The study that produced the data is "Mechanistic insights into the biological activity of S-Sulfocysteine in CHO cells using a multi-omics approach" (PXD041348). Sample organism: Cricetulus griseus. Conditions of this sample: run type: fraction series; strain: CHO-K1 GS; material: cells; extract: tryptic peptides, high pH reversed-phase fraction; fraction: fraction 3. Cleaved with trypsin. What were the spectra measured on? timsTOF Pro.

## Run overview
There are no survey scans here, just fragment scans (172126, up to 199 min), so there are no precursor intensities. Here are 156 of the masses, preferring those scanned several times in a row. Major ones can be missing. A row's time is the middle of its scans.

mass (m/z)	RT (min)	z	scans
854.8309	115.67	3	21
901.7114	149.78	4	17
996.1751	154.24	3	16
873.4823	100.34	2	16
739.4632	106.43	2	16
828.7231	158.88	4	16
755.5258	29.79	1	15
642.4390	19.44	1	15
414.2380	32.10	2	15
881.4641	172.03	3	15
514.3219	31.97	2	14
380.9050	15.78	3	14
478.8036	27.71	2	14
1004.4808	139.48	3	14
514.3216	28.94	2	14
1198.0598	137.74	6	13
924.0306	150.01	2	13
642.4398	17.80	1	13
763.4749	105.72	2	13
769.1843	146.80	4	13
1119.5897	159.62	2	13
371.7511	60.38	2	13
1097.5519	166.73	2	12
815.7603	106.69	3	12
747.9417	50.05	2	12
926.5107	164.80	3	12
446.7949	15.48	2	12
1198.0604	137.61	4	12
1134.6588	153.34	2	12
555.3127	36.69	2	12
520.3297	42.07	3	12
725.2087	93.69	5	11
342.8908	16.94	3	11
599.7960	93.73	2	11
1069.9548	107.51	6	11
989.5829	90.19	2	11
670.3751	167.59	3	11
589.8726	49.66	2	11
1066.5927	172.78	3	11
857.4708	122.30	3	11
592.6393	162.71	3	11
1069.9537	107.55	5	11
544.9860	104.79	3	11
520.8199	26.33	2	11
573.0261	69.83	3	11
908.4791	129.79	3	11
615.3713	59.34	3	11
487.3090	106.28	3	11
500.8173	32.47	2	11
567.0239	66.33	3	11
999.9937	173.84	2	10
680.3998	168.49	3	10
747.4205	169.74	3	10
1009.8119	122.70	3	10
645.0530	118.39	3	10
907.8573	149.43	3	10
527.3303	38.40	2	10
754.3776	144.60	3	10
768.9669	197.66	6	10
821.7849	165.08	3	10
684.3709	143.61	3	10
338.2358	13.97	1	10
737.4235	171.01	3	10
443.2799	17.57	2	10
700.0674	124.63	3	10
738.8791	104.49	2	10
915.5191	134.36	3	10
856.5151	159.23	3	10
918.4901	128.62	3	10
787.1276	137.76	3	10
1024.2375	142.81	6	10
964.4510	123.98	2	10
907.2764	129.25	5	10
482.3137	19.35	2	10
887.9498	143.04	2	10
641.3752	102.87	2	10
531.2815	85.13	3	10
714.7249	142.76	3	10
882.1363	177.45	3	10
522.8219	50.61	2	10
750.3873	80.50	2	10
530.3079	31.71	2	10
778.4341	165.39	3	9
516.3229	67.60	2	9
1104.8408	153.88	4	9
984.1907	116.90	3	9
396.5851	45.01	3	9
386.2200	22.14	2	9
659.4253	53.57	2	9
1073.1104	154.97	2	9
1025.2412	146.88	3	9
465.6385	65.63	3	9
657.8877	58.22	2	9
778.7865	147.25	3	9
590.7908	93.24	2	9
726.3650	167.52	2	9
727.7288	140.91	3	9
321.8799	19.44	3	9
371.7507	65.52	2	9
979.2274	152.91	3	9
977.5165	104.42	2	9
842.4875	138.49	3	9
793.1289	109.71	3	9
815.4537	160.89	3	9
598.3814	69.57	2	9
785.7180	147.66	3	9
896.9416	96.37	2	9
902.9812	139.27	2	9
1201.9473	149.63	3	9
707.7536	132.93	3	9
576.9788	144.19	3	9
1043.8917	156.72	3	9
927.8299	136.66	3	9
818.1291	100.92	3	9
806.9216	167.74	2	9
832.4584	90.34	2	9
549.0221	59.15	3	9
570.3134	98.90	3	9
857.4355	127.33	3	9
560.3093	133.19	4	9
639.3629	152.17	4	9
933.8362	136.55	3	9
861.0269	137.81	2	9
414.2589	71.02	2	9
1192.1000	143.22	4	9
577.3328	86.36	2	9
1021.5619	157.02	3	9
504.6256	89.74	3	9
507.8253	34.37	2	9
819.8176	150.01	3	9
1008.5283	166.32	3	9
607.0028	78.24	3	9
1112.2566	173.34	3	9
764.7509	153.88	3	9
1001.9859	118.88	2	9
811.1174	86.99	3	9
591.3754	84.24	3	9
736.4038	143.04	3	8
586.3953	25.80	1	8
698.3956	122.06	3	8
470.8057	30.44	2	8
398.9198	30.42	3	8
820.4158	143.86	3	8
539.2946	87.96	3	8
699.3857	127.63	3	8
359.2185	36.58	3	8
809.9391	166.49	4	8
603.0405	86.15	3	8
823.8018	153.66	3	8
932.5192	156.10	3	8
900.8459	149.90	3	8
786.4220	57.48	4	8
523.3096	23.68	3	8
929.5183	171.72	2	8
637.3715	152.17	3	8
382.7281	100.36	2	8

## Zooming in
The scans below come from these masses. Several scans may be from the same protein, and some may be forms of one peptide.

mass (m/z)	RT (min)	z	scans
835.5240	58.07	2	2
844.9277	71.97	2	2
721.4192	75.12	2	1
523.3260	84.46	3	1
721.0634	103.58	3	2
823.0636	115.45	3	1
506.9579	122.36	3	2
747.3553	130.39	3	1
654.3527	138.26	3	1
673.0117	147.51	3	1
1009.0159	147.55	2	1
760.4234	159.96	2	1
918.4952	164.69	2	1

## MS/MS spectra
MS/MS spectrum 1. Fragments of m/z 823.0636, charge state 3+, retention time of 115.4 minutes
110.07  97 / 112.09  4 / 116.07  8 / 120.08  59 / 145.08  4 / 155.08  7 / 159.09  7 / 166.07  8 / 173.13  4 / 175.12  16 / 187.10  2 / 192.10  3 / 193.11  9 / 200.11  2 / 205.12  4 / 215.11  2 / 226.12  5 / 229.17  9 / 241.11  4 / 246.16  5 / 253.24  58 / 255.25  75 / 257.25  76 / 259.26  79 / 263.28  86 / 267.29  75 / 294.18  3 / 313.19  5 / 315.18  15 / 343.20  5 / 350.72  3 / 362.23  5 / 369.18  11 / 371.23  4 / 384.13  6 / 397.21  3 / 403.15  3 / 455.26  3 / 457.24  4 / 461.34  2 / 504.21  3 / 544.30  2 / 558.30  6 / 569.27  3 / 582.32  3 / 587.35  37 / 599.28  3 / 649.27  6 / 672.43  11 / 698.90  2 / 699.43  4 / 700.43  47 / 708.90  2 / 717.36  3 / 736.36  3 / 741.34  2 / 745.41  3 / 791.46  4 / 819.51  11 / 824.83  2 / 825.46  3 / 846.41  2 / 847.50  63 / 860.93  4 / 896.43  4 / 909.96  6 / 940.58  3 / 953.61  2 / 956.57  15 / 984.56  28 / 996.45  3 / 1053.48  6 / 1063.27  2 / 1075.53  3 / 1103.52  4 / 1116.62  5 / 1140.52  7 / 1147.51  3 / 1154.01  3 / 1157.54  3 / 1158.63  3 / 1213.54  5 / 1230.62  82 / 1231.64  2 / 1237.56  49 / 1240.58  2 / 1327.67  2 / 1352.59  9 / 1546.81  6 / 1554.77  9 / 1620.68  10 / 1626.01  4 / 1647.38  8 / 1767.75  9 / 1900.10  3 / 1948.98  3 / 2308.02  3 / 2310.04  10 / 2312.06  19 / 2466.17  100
Sequences that fit:
1. [+304.2071]-GPQLFHMDPSGTFVQC[+57.0215]DAR, 0.99
From: Myosin-binding protein H-like (I79_019395, G3I7A8)
Assignments:
175.12 → y1
246.16 → y2
649.27 → y5
996.45 → y8
1053.48 → y9
1140.52 → y10
1237.56 → y11
1352.59 → y12
1620.68 → y14
1767.75 → y15
362.23 → b1
587.35 → b3
700.43 → b4
847.50 → b5
984.56 → b6
558.30 → b7²⁺
1230.62 → b8
1327.67 → b9
736.36 → b11²⁺
909.96 → b14²⁺
1554.77 → b12-H2O
672.43 → a4
819.51 → a5
384.13 → HMD internal
110.07 → imm(H)
112.09 → imm(R-NH3)
120.08 → imm(F)

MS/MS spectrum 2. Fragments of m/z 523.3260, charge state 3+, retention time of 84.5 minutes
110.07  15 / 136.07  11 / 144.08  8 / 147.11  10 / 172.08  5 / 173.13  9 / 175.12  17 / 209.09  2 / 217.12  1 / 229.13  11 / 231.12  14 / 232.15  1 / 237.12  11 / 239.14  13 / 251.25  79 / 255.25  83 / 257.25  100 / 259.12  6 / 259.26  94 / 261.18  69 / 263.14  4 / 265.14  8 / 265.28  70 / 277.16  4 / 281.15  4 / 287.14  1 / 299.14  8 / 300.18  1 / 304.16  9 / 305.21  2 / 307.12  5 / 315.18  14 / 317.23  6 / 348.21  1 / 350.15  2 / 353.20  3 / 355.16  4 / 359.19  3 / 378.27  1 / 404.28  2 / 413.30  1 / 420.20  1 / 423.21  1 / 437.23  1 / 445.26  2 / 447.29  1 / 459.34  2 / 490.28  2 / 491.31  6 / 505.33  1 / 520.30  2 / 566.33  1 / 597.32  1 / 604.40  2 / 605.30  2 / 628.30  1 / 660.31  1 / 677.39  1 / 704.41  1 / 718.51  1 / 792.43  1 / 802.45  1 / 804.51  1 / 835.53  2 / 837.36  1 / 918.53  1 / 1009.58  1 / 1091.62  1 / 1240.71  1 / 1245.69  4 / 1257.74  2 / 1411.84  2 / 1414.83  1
Sequences that fit:
1. [+304.2071]-VSLLK[+304.2071]DER, 0.90
From: U3 small nucleolar ribonucleoprotein protein MPP10 (Mphosph10, A0A061IAD5)
Assignments:
175.12 → y1
304.16 → y2
404.28 → b1
491.31 → b2
604.40 → b3

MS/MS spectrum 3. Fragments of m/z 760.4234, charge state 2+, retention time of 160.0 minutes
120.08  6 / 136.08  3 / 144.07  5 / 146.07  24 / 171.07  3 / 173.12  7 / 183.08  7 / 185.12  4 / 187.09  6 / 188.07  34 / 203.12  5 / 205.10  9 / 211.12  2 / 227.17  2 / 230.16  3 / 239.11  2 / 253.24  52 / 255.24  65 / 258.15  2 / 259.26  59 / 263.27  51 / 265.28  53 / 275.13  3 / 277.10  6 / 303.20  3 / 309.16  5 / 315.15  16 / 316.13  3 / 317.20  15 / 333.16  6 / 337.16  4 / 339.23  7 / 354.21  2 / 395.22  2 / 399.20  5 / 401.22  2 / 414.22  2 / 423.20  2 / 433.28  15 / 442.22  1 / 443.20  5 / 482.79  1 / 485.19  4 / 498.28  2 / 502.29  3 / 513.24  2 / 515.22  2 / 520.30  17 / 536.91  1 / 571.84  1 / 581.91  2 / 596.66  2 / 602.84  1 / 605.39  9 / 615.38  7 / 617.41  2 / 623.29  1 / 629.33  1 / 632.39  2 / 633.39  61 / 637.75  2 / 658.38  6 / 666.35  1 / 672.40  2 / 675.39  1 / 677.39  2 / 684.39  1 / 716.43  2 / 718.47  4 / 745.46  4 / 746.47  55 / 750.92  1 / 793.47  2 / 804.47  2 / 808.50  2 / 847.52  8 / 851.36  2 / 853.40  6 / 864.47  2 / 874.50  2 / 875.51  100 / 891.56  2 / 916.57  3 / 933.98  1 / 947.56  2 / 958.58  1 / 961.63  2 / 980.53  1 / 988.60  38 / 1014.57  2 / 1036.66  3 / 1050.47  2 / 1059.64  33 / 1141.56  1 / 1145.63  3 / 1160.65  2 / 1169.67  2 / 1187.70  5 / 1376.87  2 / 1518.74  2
Sequences that fit:
1. [+304.2071]-QSIIELAQQW, 0.99
From: Branched-chain-amino-acid aminotransferase (Bcat1, A0A8C2M2P4)
Assignments:
205.10 → y1
333.16 → y2
433.28 → b1
520.30 → b2
633.39 → b3
746.47 → b4
875.51 → b5
988.60 → b6
1059.64 → b7
1187.70 → b8
315.15 → y2-H2O
316.13 → y2-NH3
443.20 → y3-H2O
515.22 → y4-NH3
502.29 → b2-H2O
615.38 → b3-H2O
1169.67 → b8-H2O
605.39 → a3
718.47 → a4
847.52 → a5

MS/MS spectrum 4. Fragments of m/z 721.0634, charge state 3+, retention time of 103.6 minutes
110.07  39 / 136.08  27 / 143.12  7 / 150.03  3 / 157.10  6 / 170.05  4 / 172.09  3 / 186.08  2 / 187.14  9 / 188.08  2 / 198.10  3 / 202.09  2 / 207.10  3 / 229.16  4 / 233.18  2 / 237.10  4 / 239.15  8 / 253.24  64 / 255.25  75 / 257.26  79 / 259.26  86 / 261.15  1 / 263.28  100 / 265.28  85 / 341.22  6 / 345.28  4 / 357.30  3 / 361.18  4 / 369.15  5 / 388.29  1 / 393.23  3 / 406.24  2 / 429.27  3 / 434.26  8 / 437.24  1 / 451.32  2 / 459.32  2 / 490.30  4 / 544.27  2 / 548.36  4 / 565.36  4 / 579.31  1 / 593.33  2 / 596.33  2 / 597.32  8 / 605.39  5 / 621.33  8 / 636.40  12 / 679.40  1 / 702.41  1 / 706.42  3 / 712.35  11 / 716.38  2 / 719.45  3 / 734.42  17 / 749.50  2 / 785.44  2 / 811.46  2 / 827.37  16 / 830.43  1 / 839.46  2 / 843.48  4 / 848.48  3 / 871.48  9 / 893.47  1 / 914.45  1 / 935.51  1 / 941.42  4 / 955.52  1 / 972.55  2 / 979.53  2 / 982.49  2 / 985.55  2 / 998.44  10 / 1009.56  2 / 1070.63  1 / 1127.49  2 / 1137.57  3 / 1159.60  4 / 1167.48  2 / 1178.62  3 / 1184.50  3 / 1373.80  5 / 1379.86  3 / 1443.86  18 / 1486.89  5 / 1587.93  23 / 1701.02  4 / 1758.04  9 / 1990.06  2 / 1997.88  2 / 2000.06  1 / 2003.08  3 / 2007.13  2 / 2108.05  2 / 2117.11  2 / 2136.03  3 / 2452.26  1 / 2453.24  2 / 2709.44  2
Sequences that fit:
1. [+304.2071]-GQMLHIPTMENGPK[+304.2071], 0.90
From: Branched-chain-amino-acid aminotransferase (Bcat1, A0A8C2M2P4)
Assignments:
451.32 → y1
548.36 → y2
605.39 → y3
719.45 → y4
848.48 → y5
979.53 → y6
490.30 → b2
621.33 → b3
734.42 → b4
871.48 → b5
702.41 → y4-NH3
1159.60 → y8-H2O
593.33 → a3
706.42 → a4
843.48 → a5
110.07 → imm(H)
Likely interfering peptide: [+304.2071]-EYDDNGEGITLFRPSHLANK[+304.2071]/4 at m/z 721.88, with y2 565.36, b2 597.32, y3 636.40, b3 712.35, b4 827.37, b5 941.42, b6 998.44, y7 1070.63, b7 1127.49, b8 1184.50, y9 1373.80, y10 1486.89, y11 1587.93, y12 1701.02, y13 1758.04, b16 2136.03

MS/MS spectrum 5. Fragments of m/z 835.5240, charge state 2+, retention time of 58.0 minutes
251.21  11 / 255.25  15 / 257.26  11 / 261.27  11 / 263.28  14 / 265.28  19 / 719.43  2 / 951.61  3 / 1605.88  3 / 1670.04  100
Sequences that fit: unidentified

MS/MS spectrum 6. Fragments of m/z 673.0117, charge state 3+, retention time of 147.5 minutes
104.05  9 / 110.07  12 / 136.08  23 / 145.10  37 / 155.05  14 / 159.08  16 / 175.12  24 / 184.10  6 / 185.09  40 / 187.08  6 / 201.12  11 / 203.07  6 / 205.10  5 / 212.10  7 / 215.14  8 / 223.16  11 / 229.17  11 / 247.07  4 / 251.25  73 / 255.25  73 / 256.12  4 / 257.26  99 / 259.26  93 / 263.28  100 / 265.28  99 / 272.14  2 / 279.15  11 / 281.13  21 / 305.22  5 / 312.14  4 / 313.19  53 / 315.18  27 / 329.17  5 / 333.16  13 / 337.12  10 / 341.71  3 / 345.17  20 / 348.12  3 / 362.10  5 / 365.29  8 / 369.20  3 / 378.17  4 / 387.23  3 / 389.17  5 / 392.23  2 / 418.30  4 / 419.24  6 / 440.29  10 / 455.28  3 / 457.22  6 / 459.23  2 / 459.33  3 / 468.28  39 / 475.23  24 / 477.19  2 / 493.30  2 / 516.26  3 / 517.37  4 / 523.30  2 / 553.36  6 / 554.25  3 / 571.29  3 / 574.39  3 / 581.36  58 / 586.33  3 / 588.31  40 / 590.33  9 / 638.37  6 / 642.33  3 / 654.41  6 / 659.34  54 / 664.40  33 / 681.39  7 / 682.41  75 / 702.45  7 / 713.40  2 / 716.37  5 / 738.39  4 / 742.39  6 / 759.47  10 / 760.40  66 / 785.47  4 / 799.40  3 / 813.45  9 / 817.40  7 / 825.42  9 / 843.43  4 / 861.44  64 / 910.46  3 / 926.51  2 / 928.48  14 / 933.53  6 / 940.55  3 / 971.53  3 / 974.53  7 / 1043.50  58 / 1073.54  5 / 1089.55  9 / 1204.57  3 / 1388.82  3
Sequences that fit:
1. [+304.2071]-YLTMDDLTTALEGNR, 0.99
From: Branched-chain-amino-acid aminotransferase (Bcat1, A0A8C2M2P4)
Assignments:
175.12 → y1
475.23 → y4
588.31 → y5
659.34 → y6
760.40 → y7
861.44 → y8
974.53 → y9
1089.55 → y10
1204.57 → y11
468.28 → b1
581.36 → b2
682.41 → b3
813.45 → b4
928.48 → b5
1043.50 → b6
272.14 → y2-NH3
457.22 → y4-H2O
642.33 → y6-NH3
742.39 → y7-H2O
843.43 → y8-H2O
664.40 → b3-H2O
910.46 → b5-H2O
440.29 → a1
553.36 → a2
654.41 → a3
348.12 → TMD internal
362.10 → MDD internal
387.23 → LTTA internal
104.05 → imm(M)
136.08 → imm(Y)
305.22 → whole tag

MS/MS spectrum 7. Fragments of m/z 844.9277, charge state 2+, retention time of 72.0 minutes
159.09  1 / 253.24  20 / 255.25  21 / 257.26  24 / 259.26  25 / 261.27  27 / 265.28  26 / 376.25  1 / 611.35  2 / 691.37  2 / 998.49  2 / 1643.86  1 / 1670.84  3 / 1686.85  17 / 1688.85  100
Sequences that fit:
1. [+304.2071]-AWEGGTGDC[+57.0215]K[+304.2071], 0.90
From: Branched-chain-amino-acid aminotransferase (Bcat1, A0A8C2M2P4)
Assignments:
611.35 → y2
998.49 → y7
376.25 → b1
691.37 → b3
1688.85 → precursor
159.09 → imm(W)

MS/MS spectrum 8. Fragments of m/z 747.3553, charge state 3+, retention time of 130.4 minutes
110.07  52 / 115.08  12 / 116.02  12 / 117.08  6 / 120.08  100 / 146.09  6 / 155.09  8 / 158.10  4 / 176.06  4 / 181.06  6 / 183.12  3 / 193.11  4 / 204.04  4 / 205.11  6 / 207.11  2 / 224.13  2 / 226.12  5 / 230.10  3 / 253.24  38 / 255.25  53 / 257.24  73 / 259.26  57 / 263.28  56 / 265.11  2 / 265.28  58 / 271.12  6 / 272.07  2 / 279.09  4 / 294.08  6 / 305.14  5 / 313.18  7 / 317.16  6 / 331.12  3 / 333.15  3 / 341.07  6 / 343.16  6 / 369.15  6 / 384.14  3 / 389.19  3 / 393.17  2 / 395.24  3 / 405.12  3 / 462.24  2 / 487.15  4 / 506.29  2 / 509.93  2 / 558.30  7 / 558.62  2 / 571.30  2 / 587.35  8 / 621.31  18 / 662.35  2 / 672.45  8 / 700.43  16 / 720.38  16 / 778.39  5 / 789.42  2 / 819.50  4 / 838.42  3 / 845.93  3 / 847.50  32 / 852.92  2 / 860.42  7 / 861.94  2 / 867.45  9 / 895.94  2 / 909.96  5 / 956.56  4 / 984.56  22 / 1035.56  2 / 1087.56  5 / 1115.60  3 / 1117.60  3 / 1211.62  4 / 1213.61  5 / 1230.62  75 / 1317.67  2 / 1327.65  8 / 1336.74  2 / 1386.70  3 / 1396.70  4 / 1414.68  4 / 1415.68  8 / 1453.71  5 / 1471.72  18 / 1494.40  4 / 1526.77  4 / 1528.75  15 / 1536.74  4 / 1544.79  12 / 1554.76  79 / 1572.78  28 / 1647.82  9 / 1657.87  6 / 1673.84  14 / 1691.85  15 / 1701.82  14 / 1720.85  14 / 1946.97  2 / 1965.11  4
Against scan 1, the neutral mass is about 227.12 Da lighter. Recurring here: that scan's b3, b4, b5, b6, b7²⁺, b8 and b14²⁺.
Sequences that fit:
1. [+304.2071]-GPQLFHMDPSGTFVQC[+57.0215]D, 0.99
From: Myosin-binding protein H-like (I79_019395, G3I7A8)
Assignments:
294.08 → y2
587.35 → b3
700.43 → b4
847.50 → b5
984.56 → b6
1115.60 → b7
558.30 → b7²⁺
1230.62 → b8
1471.72 → b11
1572.78 → b12
860.42 → b13²⁺
909.96 → b14²⁺
1946.97 → b15
1396.70 → b10-H2O
1453.71 → b11-H2O
1554.76 → b12-H2O
778.39 → b12-NH3²⁺
1701.82 → b13-H2O
819.50 → a5
956.56 → a6
1544.79 → a12
226.12 → PQ internal
110.07 → imm(H)
120.08 → imm(F)

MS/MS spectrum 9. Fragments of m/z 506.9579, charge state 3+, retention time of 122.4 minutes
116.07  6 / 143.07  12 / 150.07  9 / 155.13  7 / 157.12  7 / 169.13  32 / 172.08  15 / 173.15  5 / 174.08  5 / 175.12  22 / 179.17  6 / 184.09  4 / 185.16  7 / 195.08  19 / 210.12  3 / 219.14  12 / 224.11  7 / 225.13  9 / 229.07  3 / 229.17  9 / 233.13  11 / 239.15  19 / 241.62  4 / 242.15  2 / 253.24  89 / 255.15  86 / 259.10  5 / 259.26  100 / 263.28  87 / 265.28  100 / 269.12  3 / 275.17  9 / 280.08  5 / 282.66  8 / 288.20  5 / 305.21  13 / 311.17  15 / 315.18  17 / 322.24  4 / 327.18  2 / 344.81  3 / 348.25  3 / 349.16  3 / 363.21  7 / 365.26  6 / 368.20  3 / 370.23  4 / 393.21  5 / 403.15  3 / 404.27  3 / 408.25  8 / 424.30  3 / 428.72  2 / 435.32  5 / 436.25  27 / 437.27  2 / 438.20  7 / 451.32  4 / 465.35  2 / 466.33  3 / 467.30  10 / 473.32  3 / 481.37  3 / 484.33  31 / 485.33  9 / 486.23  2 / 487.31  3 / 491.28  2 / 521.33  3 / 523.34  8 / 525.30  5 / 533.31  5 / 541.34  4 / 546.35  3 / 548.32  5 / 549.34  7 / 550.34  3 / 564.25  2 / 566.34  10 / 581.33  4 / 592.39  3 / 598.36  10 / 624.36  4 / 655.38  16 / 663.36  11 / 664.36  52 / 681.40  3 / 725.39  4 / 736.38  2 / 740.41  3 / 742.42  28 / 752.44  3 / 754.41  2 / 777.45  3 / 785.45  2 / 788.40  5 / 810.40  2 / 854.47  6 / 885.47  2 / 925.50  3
Sequences that fit:
1. [+304.2071]-MIDLSGNPVLR, 0.99
From: CDP-diacylglycerol--inositol 3-phosphatidyltransferase (Cdipt, G3I4I8)
Assignments:
175.12 → y1
288.20 → y2
484.33 → y4
598.36 → y5
655.38 → y6
742.42 → y7
436.25 → b1
549.34 → b2
664.36 → b3
777.45 → b4
467.30 → y4-NH3
581.33 → y5-NH3
725.39 → y7-NH3
533.31 → y10-H2O²⁺
408.25 → a1
521.33 → a2
259.10 → SGN internal
269.12 → GNP internal
311.17 → NPV internal
305.21 → whole tag

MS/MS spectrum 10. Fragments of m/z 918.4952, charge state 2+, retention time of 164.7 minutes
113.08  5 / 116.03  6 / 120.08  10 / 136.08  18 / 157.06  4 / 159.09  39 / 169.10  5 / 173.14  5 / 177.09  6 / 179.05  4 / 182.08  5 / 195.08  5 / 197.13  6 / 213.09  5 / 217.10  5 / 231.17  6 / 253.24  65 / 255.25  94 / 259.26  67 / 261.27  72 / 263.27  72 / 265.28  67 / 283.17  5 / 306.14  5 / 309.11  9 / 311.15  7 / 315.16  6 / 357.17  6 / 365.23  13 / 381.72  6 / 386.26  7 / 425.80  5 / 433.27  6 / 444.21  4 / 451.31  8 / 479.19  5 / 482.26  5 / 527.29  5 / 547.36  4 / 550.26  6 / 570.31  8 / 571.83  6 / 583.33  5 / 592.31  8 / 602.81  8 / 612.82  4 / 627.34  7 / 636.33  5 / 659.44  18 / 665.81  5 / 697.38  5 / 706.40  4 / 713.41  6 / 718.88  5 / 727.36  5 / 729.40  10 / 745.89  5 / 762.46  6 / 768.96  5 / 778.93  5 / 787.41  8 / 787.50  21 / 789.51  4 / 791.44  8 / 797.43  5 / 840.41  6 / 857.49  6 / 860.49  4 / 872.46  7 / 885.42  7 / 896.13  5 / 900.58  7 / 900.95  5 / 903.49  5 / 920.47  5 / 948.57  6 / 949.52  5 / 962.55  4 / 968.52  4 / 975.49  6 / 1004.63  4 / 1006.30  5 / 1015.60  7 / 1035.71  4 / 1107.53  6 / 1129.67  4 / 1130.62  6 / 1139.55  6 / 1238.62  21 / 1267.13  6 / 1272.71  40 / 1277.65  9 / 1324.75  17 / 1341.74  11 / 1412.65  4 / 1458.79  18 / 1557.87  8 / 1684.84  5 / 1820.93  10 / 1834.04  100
Sequences that fit:
1. [+304.2071]-QLIQIDQEWVPY, 0.80
From: Branched-chain-amino-acid aminotransferase (Bcat1, A0A8C2M2P4), if the peptide is right
Assignments:
182.08 → y1
433.27 → b1
659.44 → b3
787.50 → b4
900.58 → b5
1015.60 → b6
1272.71 → b8
1458.79 → b9
1557.87 → b10
136.08 → imm(Y)
159.09 → imm(W)

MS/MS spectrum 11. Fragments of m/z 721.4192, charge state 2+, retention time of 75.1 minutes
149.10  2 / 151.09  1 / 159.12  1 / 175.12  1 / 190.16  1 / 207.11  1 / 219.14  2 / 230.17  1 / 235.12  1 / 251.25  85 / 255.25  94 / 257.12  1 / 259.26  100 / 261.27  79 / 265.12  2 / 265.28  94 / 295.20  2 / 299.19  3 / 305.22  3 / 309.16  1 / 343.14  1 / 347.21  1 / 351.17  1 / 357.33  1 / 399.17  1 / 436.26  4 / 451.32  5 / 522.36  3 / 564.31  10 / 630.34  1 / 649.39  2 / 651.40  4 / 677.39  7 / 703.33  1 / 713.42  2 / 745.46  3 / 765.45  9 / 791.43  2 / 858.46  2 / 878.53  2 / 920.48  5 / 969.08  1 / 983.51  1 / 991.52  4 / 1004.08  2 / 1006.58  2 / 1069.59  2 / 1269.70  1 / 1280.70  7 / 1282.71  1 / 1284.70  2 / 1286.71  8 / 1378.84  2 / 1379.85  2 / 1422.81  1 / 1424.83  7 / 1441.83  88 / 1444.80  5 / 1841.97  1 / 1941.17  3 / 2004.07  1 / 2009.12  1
Sequences that fit:
1. [+304.2071]-MQINEAK[+304.2071], 0.90
From: U3 small nucleolar ribonucleoprotein protein MPP10 (Mphosph10, A0A061IAD5)
Assignments:
451.32 → y1
522.36 → y2
651.40 → y3
765.45 → y4
878.53 → y5
1006.58 → y6
436.26 → b1
564.31 → b2
677.39 → b3
791.43 → b4
920.48 → b5
991.52 → b6
1441.83 → precursor

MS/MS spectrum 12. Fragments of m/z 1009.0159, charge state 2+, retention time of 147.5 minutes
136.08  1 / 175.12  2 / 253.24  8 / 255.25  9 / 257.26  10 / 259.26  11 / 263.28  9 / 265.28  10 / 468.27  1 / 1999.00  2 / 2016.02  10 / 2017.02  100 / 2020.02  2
Sequences that fit:
1. [+304.2071]-YLTMDDLTTALEGNR, 0.60
From: Branched-chain-amino-acid aminotransferase (Bcat1, A0A8C2M2P4), if the peptide is right
Assignments:
175.12 → y1
468.27 → b1
2017.02 → precursor
136.08 → imm(Y)

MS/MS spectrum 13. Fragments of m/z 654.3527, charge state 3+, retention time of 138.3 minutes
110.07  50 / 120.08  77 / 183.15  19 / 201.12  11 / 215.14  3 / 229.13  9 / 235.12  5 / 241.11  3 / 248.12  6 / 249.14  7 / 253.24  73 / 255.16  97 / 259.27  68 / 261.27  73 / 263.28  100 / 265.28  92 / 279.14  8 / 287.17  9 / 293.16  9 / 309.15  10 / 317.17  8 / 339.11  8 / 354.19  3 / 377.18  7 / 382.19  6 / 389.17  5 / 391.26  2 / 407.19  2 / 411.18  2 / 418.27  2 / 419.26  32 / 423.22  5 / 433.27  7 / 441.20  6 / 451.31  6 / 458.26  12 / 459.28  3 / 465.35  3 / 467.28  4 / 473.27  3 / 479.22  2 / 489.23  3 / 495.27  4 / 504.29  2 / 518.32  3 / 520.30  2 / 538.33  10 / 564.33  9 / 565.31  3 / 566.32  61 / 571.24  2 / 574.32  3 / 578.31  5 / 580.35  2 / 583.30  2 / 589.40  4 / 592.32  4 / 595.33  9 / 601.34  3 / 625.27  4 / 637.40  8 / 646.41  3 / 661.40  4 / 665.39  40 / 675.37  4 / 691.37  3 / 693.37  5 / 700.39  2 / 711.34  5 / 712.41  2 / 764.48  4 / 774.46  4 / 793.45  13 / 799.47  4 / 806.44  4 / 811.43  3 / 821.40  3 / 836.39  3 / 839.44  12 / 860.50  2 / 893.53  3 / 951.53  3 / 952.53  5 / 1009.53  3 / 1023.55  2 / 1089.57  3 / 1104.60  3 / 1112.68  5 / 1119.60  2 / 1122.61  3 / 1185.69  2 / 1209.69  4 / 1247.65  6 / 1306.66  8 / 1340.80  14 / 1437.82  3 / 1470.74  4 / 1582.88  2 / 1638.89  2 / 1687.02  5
Sequences that fit:
1. [+304.2071]-NFVQTDLPFHPLTQ, 0.99
From: Myosin-binding protein H-like (I79_019395, G3I7A8)
Assignments:
248.12 → y2
458.26 → y4
595.33 → y5
839.44 → y7
952.53 → y8
419.26 → b1
566.32 → b2
665.39 → b3
793.45 → b4
1009.53 → b6
1122.61 → b7
1104.60 → b7-H2O
391.26 → a1
538.33 → a2
637.40 → a3
382.19 → PFH internal
495.27 → LPFH internal
693.37 → PFHPLT internal
110.07 → imm(H)
120.08 → imm(F)

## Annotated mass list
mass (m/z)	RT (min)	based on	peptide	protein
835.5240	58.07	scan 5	unassigned	-
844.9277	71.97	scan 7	[+304.2071]-AWEGGTGDC[+57.0215]K[+304.2071]	Bcat1
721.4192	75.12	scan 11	[+304.2071]-MQINEAK[+304.2071]	Mphosph10
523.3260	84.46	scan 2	[+304.2071]-VSLLK[+304.2071]DER	Mphosph10
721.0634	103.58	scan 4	[+304.2071]-GQMLHIPTMENGPK[+304.2071]	Bcat1
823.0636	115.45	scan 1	[+304.2071]-GPQLFHMDPSGTFVQC[+57.0215]DAR	Myosin-binding protein H-like (G3I7A8)
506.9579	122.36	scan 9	[+304.2071]-MIDLSGNPVLR	Cdipt
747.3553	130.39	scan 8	[+304.2071]-GPQLFHMDPSGTFVQC[+57.0215]D	Myosin-binding protein H-like (G3I7A8)
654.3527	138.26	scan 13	[+304.2071]-NFVQTDLPFHPLTQ	Myosin-binding protein H-like (G3I7A8)
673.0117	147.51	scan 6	[+304.2071]-YLTMDDLTTALEGNR	Bcat1
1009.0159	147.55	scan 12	[+304.2071]-YLTMDDLTTALEGNR (uncertain)	Bcat1, if the peptide is right
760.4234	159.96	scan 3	[+304.2071]-QSIIELAQQW	Bcat1
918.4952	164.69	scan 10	[+304.2071]-QLIQIDQEWVPY (uncertain)	Bcat1, if the peptide is right

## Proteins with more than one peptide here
- Scans 1, 8 and 13: 3 peptides of Myosin-binding protein H-like (I79_019395, G3I7A8). These scans cover residues 141-159 and 302-315 of its 1190 residues.
- Scans 2 and 11: 2 peptides of U3 small nucleolar ribonucleoprotein protein MPP10 (Mphosph10, A0A061IAD5). These scans cover residues 627-634 and 655-661 of its 680 residues.
- Scans 3, 4, 6 and 7: 4 peptides of Branched-chain-amino-acid aminotransferase (Bcat1, A0A8C2M2P4). These scans cover residues 273-282, 352-361, 370-384 and 407-420 of its 446 residues. Scans 10 and 12 may belong here too.